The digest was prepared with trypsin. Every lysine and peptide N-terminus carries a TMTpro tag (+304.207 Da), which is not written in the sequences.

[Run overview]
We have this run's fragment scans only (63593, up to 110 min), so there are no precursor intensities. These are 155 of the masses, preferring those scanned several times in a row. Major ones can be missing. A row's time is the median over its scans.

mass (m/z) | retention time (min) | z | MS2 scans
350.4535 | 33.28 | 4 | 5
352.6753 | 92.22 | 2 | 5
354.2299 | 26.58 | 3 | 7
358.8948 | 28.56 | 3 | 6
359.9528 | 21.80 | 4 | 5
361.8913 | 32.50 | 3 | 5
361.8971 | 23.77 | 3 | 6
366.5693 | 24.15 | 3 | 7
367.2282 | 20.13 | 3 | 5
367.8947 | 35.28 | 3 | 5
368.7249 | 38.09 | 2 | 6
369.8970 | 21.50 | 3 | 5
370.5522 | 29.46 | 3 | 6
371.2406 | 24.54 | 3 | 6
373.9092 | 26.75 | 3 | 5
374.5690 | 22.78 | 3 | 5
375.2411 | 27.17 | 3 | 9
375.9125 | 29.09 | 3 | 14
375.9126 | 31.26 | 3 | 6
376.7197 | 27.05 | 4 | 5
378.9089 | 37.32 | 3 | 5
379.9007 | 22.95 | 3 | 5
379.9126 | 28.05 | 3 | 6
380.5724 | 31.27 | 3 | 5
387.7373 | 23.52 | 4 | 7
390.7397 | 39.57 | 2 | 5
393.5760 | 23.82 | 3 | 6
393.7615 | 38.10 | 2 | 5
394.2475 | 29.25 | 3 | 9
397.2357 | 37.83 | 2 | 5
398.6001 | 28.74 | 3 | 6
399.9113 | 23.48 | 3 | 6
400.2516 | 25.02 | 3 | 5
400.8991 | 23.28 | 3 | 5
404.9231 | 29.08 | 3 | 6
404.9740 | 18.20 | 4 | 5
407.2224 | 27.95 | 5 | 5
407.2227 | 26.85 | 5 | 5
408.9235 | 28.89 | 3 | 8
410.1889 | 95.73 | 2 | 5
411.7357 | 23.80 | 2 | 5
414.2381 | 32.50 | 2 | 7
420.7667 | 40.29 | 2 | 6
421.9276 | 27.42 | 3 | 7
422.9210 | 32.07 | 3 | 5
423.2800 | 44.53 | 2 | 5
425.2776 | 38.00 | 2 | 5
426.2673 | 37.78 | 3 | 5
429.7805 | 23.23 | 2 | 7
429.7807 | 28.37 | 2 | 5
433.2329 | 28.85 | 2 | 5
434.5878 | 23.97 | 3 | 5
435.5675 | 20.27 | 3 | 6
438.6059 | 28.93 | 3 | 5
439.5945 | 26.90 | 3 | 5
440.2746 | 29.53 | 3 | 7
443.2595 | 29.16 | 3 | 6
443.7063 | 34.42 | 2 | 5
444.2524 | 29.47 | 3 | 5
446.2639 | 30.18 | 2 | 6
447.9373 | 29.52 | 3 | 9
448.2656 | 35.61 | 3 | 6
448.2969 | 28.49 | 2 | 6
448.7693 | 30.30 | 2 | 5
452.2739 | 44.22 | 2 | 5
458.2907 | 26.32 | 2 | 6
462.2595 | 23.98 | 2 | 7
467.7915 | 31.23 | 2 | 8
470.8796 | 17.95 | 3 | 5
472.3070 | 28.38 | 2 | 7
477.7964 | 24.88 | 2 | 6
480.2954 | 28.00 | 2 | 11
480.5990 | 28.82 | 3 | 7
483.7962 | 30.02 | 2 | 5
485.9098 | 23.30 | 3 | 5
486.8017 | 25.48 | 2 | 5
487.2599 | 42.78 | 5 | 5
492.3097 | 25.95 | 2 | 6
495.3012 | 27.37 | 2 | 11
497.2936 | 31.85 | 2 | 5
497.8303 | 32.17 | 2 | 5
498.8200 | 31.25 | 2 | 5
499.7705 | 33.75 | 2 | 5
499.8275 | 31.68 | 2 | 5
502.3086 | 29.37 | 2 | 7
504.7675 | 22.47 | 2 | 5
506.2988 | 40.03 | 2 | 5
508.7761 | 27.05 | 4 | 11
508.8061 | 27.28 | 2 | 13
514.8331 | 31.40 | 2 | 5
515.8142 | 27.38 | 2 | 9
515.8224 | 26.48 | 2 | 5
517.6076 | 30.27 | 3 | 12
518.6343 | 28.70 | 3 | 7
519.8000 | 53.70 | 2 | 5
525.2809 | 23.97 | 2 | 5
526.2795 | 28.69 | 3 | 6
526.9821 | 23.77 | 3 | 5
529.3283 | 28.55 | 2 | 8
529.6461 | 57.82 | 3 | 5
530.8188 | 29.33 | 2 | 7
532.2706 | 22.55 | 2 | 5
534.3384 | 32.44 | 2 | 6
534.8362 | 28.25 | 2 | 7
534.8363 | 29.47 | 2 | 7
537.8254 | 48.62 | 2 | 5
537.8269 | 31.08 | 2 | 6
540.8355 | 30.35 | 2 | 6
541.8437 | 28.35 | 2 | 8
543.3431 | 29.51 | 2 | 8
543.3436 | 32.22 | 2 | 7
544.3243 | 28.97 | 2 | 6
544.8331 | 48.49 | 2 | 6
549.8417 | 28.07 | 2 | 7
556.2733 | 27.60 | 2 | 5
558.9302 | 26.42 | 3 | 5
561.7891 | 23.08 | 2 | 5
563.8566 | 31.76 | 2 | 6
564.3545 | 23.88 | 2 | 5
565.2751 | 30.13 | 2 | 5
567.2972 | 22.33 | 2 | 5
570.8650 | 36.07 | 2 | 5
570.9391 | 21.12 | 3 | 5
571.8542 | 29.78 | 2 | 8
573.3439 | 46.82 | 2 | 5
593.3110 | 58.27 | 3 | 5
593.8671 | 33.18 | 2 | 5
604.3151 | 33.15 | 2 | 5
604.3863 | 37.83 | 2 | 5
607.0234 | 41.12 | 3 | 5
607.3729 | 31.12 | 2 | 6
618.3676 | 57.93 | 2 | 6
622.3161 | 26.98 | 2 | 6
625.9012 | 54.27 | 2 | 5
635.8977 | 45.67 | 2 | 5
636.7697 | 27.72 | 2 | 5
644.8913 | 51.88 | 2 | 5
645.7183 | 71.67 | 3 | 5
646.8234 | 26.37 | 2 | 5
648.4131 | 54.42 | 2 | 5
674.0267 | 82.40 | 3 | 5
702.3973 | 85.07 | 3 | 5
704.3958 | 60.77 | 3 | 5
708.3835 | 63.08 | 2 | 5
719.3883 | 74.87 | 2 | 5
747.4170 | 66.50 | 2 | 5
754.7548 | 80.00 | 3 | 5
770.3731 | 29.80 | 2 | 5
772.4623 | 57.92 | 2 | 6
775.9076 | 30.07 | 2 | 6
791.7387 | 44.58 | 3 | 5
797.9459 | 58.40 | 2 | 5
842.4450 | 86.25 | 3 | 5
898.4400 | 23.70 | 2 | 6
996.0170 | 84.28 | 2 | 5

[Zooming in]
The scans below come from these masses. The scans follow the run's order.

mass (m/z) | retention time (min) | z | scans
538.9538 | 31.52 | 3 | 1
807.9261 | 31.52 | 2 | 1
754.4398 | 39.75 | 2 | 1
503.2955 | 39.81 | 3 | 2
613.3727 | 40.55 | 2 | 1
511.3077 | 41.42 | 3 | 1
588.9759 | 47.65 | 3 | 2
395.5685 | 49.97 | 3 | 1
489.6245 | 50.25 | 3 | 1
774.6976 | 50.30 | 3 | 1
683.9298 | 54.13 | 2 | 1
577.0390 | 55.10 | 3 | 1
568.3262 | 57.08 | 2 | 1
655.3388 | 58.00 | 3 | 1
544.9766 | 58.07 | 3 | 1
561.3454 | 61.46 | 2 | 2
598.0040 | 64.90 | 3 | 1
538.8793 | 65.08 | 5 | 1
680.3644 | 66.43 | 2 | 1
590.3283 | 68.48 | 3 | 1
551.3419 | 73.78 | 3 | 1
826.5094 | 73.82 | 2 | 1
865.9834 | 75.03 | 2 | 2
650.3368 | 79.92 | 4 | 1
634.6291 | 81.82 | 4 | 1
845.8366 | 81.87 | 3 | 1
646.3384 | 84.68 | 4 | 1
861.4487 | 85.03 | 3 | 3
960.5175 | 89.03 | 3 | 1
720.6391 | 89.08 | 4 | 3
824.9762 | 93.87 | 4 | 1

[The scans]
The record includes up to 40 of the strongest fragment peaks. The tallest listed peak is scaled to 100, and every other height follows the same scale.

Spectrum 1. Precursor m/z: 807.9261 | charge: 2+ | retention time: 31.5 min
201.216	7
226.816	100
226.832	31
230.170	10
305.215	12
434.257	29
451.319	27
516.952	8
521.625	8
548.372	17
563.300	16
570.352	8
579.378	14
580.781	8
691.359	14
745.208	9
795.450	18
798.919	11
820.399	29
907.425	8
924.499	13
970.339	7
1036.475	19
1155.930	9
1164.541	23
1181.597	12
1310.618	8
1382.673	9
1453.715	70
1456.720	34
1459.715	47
Potential peptides:
- EEQESEQK (0.99)
Annotation: b1 (434.26), b4 (820.40), y1 (451.32), b7 (1164.54), b6 (1036.48), y4 (795.45), b2 (563.30), b3 (691.36), y2 (579.38), y5 (924.50), y7 (1181.60), intact tag (305.22), precursor-18^2 (798.92), b5 (907.43)

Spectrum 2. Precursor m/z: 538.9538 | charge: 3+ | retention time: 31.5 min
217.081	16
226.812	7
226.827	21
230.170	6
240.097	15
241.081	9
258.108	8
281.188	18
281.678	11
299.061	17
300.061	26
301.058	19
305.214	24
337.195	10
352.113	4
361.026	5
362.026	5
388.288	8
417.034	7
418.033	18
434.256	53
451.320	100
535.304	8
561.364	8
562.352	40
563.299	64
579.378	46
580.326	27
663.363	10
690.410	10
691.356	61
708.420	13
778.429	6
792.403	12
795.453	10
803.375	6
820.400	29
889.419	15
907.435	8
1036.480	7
Same neutral mass as scan 1, in a different charge state and at about the same time. The peaks in common include scan 1's b2, b3, b4, b5, b6, y1, y2 and y4.
Potential peptides:
- EEQESEQK (0.99)
Annotation: y1 (451.32), b2 (563.30), b3 (691.36), b1 (434.26), y2 (579.38), y2-17 (562.35), b4 (820.40), intact tag (305.21), internal ES (217.08), b5-18 (889.42), internal EQ-18 (240.10), y3 (708.42), a4 (792.40), y2-17^2 (281.68), a3 (663.36), y4 (795.45), y3-18 (690.41), internal EQ (258.11), b5 (907.44), a2 (535.30), y2-18 (561.36), b6 (1036.48), b4-17 (803.38), y4-17 (778.43)

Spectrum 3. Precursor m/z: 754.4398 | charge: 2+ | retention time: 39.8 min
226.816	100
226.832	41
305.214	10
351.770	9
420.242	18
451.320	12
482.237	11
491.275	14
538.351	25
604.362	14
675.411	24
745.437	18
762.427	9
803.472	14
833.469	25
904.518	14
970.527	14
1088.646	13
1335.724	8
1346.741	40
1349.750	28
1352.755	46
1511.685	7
Potential peptides:
- DALTGAHSK (0.99)
Annotation: y2 (538.35), b6 (833.47), y3 (675.41), precursor-18^2 (745.44), b1 (420.24), b3 (604.36), b7 (970.53), y6 (904.52), b2 (491.28), y5 (803.47), y8 (1088.65), y1 (451.32), intact tag (305.21), b5 (762.43)

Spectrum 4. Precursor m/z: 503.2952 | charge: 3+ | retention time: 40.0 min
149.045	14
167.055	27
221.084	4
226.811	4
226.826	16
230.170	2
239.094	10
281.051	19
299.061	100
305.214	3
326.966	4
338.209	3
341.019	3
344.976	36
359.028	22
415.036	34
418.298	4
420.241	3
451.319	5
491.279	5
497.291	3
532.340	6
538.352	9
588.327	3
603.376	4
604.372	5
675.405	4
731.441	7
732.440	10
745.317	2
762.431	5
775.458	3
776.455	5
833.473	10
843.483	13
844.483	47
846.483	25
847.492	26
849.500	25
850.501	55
Same neutral mass as scan 3, at another charge and at about the same time. Shared peaks include that scan's b1, b2, b5, b6, y1, y2 and y3.
Potential peptides:
- DALTGAHSK (0.90)
Annotation: b6 (833.47), y2 (538.35), y1 (451.32), b5 (762.43), b2 (491.28), y3 (675.41), y3^2 (338.21), intact tag (305.21), b1 (420.24), precursor-18^3 (497.29)

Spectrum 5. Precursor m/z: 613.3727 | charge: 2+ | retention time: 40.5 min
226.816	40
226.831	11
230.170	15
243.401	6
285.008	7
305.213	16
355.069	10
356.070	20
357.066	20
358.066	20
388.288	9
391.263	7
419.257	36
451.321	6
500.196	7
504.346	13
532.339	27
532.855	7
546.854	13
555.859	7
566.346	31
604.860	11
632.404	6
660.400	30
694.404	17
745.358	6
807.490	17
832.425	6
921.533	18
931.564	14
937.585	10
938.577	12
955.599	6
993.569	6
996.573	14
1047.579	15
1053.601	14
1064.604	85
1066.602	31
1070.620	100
Potential peptides: none found

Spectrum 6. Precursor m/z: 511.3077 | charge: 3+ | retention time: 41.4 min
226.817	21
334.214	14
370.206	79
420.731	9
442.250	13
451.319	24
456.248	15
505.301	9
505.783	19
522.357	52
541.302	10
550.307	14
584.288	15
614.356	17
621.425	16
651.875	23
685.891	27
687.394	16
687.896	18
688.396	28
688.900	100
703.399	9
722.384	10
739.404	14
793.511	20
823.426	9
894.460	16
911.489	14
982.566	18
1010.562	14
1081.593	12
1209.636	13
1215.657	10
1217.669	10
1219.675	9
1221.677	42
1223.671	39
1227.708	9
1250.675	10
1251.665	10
Potential peptides:
- RYDTAVAK (0.99)
Annotation: b3^2 (370.21), y2 (522.36), y1 (451.32), y5 (793.51), b6^2 (505.78), a6 (982.57), y3 (621.43), b5-17 (894.46), b5^2 (456.25), b5 (911.49), b6 (1010.56), b3 (739.40), b7 (1081.59), b7^2 (541.30), b3-17 (722.38), b4-17 (823.43), b4^2 (420.73), precursor-18^3 (505.30)

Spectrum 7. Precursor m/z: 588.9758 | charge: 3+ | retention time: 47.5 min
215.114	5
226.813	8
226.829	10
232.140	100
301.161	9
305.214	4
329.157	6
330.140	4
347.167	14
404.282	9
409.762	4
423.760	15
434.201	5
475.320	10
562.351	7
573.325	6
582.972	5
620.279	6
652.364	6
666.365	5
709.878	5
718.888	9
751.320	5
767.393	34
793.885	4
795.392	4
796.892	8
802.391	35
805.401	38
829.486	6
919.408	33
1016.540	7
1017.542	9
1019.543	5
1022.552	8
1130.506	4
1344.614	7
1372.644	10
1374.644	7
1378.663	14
Potential peptides:
- VASQRPAMWSN[+0.9840]GR (0.99)
Annotation: y2 (232.14), b11^2 (767.39), y8 (919.41), b5^2 (423.76), y3 (347.17), b2 (475.32), b1 (404.28), b3 (562.35), y12-17 (1344.61), b8^2 (573.33), y5 (620.28), y3-18 (329.16), b5-17 (829.49), y2-17 (215.11), b9^2 (666.37), b10^2 (709.88), y4 (434.20), y6 (751.32), precursor-18^3 (582.97), y3-17 (330.14), intact tag (305.21)

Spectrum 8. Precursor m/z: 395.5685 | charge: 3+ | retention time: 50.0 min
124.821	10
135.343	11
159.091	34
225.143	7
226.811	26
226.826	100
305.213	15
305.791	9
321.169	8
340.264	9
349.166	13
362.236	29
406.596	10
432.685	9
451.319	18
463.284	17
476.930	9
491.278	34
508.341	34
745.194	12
Potential peptides: unidentified

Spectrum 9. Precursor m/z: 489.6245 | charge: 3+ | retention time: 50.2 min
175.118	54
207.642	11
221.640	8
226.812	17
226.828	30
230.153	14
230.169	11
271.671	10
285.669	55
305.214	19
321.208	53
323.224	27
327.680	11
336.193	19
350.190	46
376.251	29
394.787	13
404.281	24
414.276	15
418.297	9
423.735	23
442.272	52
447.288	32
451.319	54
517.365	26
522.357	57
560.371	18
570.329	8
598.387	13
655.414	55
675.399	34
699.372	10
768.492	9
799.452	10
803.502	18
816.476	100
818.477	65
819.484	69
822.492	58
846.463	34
Potential peptides:
- HQELGFK (0.99)
Annotation: b2^2 (285.67), y3 (655.41), y1 (451.32), b1 (442.27), b3^2 (350.19), intact tag (305.21), a1 (414.28), y2 (598.39), b3 (699.37), y4 (768.49), b1^2 (221.64), b2 (570.33)

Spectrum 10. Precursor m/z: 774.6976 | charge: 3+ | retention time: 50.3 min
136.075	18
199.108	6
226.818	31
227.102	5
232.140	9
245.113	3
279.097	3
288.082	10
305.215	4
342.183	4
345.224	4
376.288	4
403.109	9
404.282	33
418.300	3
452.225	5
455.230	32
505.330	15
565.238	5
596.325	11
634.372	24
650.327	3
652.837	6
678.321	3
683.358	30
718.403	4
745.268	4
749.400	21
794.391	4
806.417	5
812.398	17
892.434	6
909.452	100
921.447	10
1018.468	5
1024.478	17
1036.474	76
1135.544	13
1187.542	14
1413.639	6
Potential peptides:
- VTEDGDDVYDPESGGHIGR (0.99)
Annotation: y9 (909.45), b7 (1036.47), b1 (404.28), y9^2 (455.23), y7 (683.36), b3 (634.37), b4 (749.40), imm. Y (136.08), y8 (812.40), y10 (1024.48), b2 (505.33), y11 (1187.54), b8 (1135.54), y6 (596.33), b6 (921.45), internal DGD (288.08), internal DGDD (403.11), y2 (232.14), b10 (1413.64), internal PE-28 (199.11), y9-17 (892.43), internal PE (227.10), internal PESGGH (565.24), b5 (806.42), b7-18 (1018.47), intact tag (305.22), y7^2 (342.18), y3 (345.22), a1 (376.29), y8-18 (794.39), internal YD (279.10)

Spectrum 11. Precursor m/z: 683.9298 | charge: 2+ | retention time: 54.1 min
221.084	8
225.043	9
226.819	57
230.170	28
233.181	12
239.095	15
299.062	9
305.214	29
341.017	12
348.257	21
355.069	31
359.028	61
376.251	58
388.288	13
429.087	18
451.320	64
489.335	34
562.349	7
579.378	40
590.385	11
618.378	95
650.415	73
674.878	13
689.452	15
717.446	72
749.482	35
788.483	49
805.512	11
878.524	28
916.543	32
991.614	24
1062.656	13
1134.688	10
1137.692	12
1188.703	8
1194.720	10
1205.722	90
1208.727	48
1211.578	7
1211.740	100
Potential peptides:
- ALEVAQK (0.99)
Annotation: b3 (618.38), y3 (650.42), b4 (717.45), y1 (451.32), b1 (376.25), b5 (788.48), y2 (579.38), y4 (749.48), b2 (489.34), b6 (916.54), intact tag (305.21), y5 (878.52), y6 (991.61), a1 (348.26), a4 (689.45), a3 (590.39), y2-17 (562.35)

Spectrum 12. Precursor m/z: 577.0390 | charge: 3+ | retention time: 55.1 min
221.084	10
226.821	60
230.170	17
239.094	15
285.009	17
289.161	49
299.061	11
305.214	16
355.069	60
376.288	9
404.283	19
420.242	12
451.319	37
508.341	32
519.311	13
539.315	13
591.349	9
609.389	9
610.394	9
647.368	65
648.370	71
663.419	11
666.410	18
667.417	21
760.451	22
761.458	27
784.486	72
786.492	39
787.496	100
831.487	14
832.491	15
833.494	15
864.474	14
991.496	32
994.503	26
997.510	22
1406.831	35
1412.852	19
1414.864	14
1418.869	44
Potential peptides:
- VAEELKK (0.75)
Annotation: y1 (451.32), b1 (404.28), intact tag (305.21), y6^2 (663.42), a1 (376.29)

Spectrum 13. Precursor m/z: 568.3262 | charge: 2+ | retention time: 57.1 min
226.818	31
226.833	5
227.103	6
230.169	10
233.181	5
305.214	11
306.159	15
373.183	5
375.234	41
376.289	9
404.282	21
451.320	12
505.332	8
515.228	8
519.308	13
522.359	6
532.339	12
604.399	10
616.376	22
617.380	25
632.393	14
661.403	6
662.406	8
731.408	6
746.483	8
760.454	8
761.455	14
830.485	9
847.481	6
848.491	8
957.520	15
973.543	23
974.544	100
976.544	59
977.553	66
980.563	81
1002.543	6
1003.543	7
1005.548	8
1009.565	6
Potential peptides:
- SIVPEMR (0.85)
Annotation: y2 (306.16), intact tag (305.21), b3 (604.40), b5 (830.49), b2 (505.33), y4-17 (515.23)

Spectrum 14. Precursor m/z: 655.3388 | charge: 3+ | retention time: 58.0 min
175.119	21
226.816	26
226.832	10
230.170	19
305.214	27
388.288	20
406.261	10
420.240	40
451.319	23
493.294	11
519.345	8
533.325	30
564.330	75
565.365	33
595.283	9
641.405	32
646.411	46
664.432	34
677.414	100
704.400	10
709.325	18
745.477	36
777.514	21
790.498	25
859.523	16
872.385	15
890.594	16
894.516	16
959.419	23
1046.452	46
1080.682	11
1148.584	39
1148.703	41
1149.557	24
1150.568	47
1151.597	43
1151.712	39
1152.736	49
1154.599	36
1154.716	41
Potential peptides:
- STALLQSSYNYQER (0.99)
Annotation: b4 (677.41), b3 (564.33), y8 (1046.45), intact tag (305.21), b5 (790.50), y7 (959.42), y1 (175.12), y5 (709.33), y6 (872.39), b2 (493.29), y4 (595.28)

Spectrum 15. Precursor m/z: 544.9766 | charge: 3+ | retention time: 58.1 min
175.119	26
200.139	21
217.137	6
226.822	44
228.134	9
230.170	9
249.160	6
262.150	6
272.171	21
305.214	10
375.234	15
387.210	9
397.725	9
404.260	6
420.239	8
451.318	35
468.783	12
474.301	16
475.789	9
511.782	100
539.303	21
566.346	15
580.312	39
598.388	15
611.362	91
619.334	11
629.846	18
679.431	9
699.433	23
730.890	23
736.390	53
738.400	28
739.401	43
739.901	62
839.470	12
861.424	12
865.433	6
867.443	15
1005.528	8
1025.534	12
Potential peptides:
- FRGELDHVLSR (0.99)
Annotation: b6^2 (511.78), y5 (611.36), b7^2 (580.31), y1 (175.12), precursor-17^3 (539.30), b8^2 (629.85), y4 (474.30), y3 (375.23), y7 (839.47), y9 (1025.53), intact tag (305.21), b4^2 (397.73), y7^2 (420.24), b6-17 (1005.53), y2 (262.15)

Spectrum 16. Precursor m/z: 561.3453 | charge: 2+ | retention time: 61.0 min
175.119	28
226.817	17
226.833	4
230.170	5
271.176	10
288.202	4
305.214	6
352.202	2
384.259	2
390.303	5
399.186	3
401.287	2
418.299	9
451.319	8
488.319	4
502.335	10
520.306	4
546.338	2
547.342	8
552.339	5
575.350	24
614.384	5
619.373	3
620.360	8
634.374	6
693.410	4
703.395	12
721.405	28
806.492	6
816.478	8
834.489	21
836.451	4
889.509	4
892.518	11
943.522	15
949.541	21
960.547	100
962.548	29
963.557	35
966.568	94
Potential peptides:
- IESSILR (0.95)
Annotation: b4 (721.41), y1 (175.12), y5 (575.35), b5 (834.49), b4-18 (703.40), y2-17 (271.18), b1 (418.30), b5-18 (816.48), b2 (547.34), a5 (806.49), intact tag (305.21), b3 (634.37), precursor-18^2 (552.34), a1 (390.30), y4 (488.32), y2 (288.20), a4 (693.41), y3 (401.29), y3-17 (384.26)

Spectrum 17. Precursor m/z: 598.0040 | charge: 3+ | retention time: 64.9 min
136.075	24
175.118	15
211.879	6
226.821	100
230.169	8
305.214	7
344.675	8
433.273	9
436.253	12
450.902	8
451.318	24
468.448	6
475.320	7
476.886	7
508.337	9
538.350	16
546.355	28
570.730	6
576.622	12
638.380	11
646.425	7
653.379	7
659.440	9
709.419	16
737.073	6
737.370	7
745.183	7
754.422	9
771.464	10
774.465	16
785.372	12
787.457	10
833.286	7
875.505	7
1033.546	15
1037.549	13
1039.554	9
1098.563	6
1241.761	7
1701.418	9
Potential peptides:
- GLAIDTYTDSK (0.99)
Annotation: b3 (546.36), y1 (451.32), imm. Y (136.08), y2 (538.35), b5 (774.47), y4 (754.42), b4 (659.44), y3 (653.38), b2 (475.32), b6 (875.51), intact tag (305.21)

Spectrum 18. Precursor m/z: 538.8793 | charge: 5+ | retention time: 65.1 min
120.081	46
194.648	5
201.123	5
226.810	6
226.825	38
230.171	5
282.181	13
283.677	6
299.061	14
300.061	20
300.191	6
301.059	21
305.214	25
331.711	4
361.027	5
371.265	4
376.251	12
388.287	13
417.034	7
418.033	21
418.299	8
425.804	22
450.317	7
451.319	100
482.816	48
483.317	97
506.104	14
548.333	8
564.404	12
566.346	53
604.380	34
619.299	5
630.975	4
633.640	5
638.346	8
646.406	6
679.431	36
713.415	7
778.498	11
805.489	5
Potential peptides: unassigned

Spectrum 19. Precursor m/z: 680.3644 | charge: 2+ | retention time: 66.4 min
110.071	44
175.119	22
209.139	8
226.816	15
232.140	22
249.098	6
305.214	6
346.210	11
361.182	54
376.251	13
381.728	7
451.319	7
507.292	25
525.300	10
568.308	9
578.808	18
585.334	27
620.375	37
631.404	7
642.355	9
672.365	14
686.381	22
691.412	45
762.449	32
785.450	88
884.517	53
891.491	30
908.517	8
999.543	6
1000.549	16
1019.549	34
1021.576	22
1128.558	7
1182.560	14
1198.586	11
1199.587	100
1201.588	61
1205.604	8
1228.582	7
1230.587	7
Potential peptides:
- GYFLVDEGR (0.99)
Annotation: b4 (785.45), y3 (361.18), b5 (884.52), b2-18 (507.29), y1 (175.12), y2 (232.14), b3 (672.37), b2 (525.30), b6 (999.54), intact tag (305.21)
Likely co-fragmented peptide: AMLAAEQHVVTPALER (3+, m/z 680.71): y5 (585.33), b3 (620.38), y6 (686.38), b4 (691.41), b5 (762.45), b6 (891.49), b7 (1019.55), y9 (1021.58)

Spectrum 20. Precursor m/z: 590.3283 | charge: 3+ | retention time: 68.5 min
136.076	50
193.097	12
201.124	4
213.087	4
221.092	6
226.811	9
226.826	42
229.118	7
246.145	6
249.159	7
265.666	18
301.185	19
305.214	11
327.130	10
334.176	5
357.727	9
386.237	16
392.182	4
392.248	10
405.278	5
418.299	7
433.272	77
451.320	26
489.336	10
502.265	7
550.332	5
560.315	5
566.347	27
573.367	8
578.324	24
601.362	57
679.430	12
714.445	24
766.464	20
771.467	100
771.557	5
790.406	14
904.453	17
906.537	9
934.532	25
Potential peptides:
- SWPDNVSLDK (0.99)
Annotation: y5^2 (433.27), y2 (566.35), y1 (451.32), b2 (578.32), y4 (766.46), b5 (904.45), b4 (790.41), y3 (679.43), intact tag (305.21), b1 (392.25), internal PDN (327.13), a2 (550.33), b2-18 (560.32)

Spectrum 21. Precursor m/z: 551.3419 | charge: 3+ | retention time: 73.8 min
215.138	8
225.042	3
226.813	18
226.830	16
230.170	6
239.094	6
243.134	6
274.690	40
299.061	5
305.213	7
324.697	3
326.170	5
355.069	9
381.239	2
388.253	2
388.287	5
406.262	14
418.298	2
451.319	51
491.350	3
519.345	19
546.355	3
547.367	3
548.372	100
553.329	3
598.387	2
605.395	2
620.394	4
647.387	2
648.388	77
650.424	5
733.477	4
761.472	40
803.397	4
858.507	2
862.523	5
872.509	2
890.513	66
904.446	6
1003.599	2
Potential peptides:
- TIELEITPK (0.99)
Annotation: y2 (548.37), b3 (648.39), b5 (890.51), y1 (451.32), y2^2 (274.69), b4 (761.47), b2 (519.35), b1 (406.26), internal IT (215.14), intact tag (305.21), internal IE (243.13), a5 (862.52), a3 (620.39), a4 (733.48), a2 (491.35), b6 (1003.60), b5-18 (872.51)

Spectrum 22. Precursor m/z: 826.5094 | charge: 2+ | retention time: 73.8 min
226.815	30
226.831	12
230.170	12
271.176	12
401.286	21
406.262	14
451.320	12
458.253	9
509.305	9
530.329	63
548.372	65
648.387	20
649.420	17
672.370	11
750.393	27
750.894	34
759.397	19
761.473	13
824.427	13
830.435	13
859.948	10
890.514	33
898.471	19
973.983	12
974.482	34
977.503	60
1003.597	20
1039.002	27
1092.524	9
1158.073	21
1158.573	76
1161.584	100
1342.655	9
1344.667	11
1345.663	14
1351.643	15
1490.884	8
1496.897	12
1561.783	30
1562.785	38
The same neutral mass as scan 21, in a different charge state and at about the same time. Recurring here: that scan's b1, b3, b4, b5, b6, y1 and y2.
Potential peptides:
- TIELEITPK (0.99)
Annotation: y2 (548.37), b5 (890.51), b6 (1003.60), b3 (648.39), y3 (649.42), b1 (406.26), b4 (761.47), y1 (451.32)
Likely co-fragmented peptide: GFYSRPISATDFAGGDEIIR (3+, m/z 826.10): y3 (401.29), b2 (509.31), y4 (530.33), b3 (672.37), b4 (759.40), y8 (830.44), y9 (977.50), y10 (1092.52), y13 (1351.64), y15 (1561.78)

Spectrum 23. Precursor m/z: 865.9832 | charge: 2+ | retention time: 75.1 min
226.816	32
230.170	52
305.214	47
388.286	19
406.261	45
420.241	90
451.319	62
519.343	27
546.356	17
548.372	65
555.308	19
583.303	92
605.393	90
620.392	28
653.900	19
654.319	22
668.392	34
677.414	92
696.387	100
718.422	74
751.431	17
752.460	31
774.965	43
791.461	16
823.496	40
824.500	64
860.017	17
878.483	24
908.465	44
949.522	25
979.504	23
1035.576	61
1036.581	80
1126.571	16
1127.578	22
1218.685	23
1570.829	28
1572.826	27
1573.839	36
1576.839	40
Potential peptides:
- DYLPDAFGPK (0.99)
Annotation: b3 (696.39), b2 (583.30), b1 (420.24), y3 (605.39), y2 (548.37), y1 (451.32), y7 (1035.58), intact tag (305.21), b5 (908.47), y5 (823.50), a3 (668.39), y4 (752.46), b6 (979.50), b7+i (1127.58), a2 (555.31), b7 (1126.57)
Likely co-fragmented peptide: GAIQKAEEIVASNPEK (3+, m/z 866.17): b3 (546.36), y3 (677.41), y4 (791.46), y5 (878.48), y6 (949.52)

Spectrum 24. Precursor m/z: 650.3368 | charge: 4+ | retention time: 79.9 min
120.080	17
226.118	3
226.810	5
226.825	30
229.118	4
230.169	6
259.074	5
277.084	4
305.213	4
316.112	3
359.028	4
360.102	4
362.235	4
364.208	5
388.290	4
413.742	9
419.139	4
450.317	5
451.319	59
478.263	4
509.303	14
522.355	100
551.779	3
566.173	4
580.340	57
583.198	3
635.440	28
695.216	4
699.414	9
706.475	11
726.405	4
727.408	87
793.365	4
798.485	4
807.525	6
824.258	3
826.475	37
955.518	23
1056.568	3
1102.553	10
Potential peptides:
- GFAFVEM[+15.9949]STDDEAATAIAK (0.99)
Annotation: y2 (522.36), b4 (727.41), y1 (451.32), b3 (580.34), b5 (826.48), y3 (635.44), b6 (955.52), imm. F (120.08), b2 (509.30), y4 (706.48), b7 (1102.55), a4 (699.41), y5 (807.53), internal EM[+15.9949]-18 (259.07), internal EM[+15.9949] (277.08), intact tag (305.21), a5 (798.49), internal STDD (419.14), internal VE (229.12), b1 (362.24), internal DDE (360.10), internal DEA (316.11)

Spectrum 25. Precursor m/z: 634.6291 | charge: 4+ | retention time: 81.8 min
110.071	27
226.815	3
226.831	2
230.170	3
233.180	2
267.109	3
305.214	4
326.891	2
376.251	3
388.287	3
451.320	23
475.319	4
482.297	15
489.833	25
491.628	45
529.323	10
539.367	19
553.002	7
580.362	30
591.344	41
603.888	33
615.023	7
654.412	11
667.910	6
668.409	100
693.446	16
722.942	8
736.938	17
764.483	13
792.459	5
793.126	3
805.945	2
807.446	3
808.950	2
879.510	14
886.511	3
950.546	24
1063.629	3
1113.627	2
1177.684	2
Potential peptides:
- AVAKVEEHIADALEK (0.99)
Annotation: b7^2 (668.41), b8^3 (491.63), b11^3 (591.34), b6^2 (603.89), y2 (580.36), imm. H (110.07), b4^2 (489.83), y6 (950.55), y1 (451.32), b5^2 (539.37), b8^2 (736.94), y3 (693.45), y5 (879.51), y4 (764.48), b9^3 (529.32), b12^3 (615.02), b10^3 (553.00), intact tag (305.21), b2 (475.32), b1 (376.25), b11^2 (886.51), y7 (1063.63), internal EH (267.11)

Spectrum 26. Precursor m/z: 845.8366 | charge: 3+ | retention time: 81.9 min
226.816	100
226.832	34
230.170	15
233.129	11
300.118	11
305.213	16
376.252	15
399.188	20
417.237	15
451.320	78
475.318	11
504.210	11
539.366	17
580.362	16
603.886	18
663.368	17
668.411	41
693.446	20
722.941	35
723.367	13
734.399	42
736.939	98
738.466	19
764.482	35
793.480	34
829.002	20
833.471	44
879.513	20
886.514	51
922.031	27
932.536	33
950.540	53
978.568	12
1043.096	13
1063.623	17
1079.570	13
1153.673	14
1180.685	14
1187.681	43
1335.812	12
Same neutral mass as scan 25, at another charge and at about the same time. Shared peaks include that scan's b11^2, y1, y2, y3, y4, y5, y6 and y7.
Potential peptides:
- AVAKVEEHIADALEK (0.99)
Annotation: b8^2 (736.94), y1 (451.32), y6 (950.54), b11^2 (886.51), b7^2 (668.41), y4 (764.48), b9^2 (793.48), y6-18 (932.54), b12^2 (922.03), y5 (879.51), y3 (693.45), b10^2 (829.00), b6^2 (603.89), y7 (1063.62), b5^2 (539.37), y2 (580.36), intact tag (305.21), b1 (376.25), b14^2 (1043.10), b13^2 (978.57), b7 (1335.81), b2 (475.32)

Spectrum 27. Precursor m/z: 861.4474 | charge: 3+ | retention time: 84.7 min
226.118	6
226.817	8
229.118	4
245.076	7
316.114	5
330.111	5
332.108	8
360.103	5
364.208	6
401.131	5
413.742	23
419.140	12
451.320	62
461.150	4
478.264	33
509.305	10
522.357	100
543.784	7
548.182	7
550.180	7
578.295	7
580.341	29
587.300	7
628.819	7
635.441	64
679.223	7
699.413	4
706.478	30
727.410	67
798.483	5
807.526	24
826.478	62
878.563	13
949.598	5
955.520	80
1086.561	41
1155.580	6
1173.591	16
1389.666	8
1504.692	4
Relative to scan 24, this peptide measures about 16.00 Da lighter. Recurring here: scan 24's b4, b5, b6, y1, y2, y3, y4 and y5. Shifted by that mass: that scan's b7 to 1086.56.
Potential peptides:
- GFAFVEMSTDDEAATAIAK (0.99)
Annotation: y2 (522.36), b6 (955.52), b4 (727.41), y3 (635.44), y1 (451.32), b5 (826.48), b7 (1086.56), y4 (706.48), b3 (580.34), y5 (807.53), b8 (1173.59), y6 (878.56), internal STDD (419.14), b2 (509.31), b10 (1389.67), internal TDD (332.11), internal DE (245.08), b8-18 (1155.58), y7 (949.60), internal DDE (360.10), a5 (798.48), internal DEA (316.11), a4 (699.41), internal TDDE (461.15), b11 (1504.69), internal VE (229.12)

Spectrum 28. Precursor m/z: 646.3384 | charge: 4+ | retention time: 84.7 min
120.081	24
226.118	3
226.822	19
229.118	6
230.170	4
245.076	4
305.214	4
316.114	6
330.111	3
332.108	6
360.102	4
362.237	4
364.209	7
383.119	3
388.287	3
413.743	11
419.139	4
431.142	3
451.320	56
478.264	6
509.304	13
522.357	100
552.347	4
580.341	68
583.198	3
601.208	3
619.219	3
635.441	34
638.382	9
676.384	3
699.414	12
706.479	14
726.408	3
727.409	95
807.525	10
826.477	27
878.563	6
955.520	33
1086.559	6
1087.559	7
The same neutral mass as scan 27, at another charge and at about the same time. Shared peaks include scan 27's b6, b7, y1, y2, y3, y4, y5 and y6.
Potential peptides:
- GFAFVEMSTDDEAATAIAK (0.99)
Annotation: y2 (522.36), b4 (727.41), b3 (580.34), y1 (451.32), y3 (635.44), b6 (955.52), b5 (826.48), imm. F (120.08), y4 (706.48), b2 (509.30), a4 (699.41), y5 (807.53), b7+i (1087.56), b7 (1086.56), internal DEA (316.11), internal VE (229.12), y6 (878.56), internal TDD (332.11), internal DDE (360.10), intact tag (305.21), internal DE (245.08), b1 (362.24), internal STDD (419.14), a3 (552.35), internal DDEA (431.14)

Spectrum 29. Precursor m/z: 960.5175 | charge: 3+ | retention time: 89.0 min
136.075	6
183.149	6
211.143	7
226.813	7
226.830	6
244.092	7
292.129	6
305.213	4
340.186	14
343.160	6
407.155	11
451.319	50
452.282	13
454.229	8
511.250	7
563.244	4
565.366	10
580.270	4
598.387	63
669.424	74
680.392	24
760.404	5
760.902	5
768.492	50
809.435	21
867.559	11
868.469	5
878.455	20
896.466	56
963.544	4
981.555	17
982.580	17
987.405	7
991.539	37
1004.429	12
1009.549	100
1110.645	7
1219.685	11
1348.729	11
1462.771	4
Potential peptides:
- FLDESLPLENGSYQDVVAFK (0.99)
Annotation: b6 (1009.55), y3 (669.42), y2 (598.39), b5 (896.47), y1 (451.32), y4 (768.49), b6-18 (991.54), b3 (680.39), b4 (809.44), b5-18 (878.46), a6 (981.56), y6 (982.58), internal PLE (340.19), b1 (452.28), b8 (1219.69), b9 (1348.73), y5 (867.56), internal YQD (407.16), b2 (565.37), internal PLEN (454.23), internal EN (244.09), internal LP (211.14), y7 (1110.65), internal PLENG (511.25), imm. Y (136.08), internal LP-28 (183.15), internal YQ (292.13), internal QDV (343.16), a5 (868.47), intact tag (305.21), b10 (1462.77)

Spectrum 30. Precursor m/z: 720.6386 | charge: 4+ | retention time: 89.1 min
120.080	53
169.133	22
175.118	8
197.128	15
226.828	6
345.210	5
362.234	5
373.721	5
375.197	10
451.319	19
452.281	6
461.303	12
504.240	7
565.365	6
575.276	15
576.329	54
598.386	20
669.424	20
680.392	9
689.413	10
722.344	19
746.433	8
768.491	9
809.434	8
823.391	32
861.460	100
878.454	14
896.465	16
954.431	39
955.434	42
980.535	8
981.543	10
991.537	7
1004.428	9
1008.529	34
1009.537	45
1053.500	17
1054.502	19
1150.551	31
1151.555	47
Same neutral mass as scan 29, in a different charge state and at about the same time. The peaks in common include that scan's b2, b3, b4, b5, y1, y2, y3 and y4.
Potential peptides:
- FLDESLPLENGSYQDVVAFK (0.99)
Annotation: imm. F (120.08), y2 (598.39), y3 (669.42), y1 (451.32), b5 (896.47), b5-18 (878.45), b3 (680.39), y4 (768.49), b4 (809.43), b6-18 (991.54), b2 (565.37), b1 (452.28)
Likely co-fragmented peptide: GVDLGDFPVMTFAEAER (3+, m/z 720.03): y1 (175.12), y3 (375.20), b2 (461.30), y4 (504.24), y5 (575.28), b3 (576.33), b4 (689.41), y6 (722.34), b5 (746.43), y7 (823.39), b6 (861.46), y8 (954.43), b7 (1008.53), y9 (1053.50), y10 (1150.55)

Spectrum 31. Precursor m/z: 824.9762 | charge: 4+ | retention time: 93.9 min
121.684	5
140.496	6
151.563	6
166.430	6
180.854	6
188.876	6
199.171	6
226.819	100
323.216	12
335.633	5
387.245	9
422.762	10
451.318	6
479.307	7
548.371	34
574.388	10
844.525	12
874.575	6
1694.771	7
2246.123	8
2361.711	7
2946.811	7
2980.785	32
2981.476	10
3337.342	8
Potential peptides:
- VGIAQAIVSDPEVLILDEPTVGLDPK (0.60)
Annotation: y2 (548.37), b6 (844.53), b3 (574.39), y1 (451.32)

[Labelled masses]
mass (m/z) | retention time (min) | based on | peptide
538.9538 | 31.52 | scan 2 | EEQESEQK
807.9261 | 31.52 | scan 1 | EEQESEQK
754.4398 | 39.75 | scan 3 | DALTGAHSK
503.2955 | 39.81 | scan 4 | DALTGAHSK
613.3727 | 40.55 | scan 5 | unlabelled
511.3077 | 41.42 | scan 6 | RYDTAVAK
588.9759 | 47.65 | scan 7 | VASQRPAMWSN[+0.9840]GR
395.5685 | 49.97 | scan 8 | unlabelled
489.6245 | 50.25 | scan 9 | HQELGFK
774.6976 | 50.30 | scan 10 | VTEDGDDVYDPESGGHIGR
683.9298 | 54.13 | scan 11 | ALEVAQK
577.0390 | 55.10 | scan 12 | VAEELKK (uncertain)
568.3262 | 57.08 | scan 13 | SIVPEMR
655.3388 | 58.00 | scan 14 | STALLQSSYNYQER
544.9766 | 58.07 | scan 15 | FRGELDHVLSR
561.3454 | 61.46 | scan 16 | IESSILR
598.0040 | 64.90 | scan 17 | GLAIDTYTDSK
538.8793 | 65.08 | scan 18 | unlabelled
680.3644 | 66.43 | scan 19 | GYFLVDEGR
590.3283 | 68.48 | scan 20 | SWPDNVSLDK
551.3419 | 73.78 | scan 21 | TIELEITPK
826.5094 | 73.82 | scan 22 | TIELEITPK
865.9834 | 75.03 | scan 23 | DYLPDAFGPK
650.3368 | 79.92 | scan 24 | GFAFVEM[+15.9949]STDDEAATAIAK
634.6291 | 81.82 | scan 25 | AVAKVEEHIADALEK
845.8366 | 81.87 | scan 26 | AVAKVEEHIADALEK
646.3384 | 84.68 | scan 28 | GFAFVEMSTDDEAATAIAK
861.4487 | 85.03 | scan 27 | GFAFVEMSTDDEAATAIAK
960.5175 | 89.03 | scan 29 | FLDESLPLENGSYQDVVAFK
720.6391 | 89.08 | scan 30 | FLDESLPLENGSYQDVVAFK
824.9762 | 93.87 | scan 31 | VGIAQAIVSDPEVLILDEPTVGLDPK (uncertain)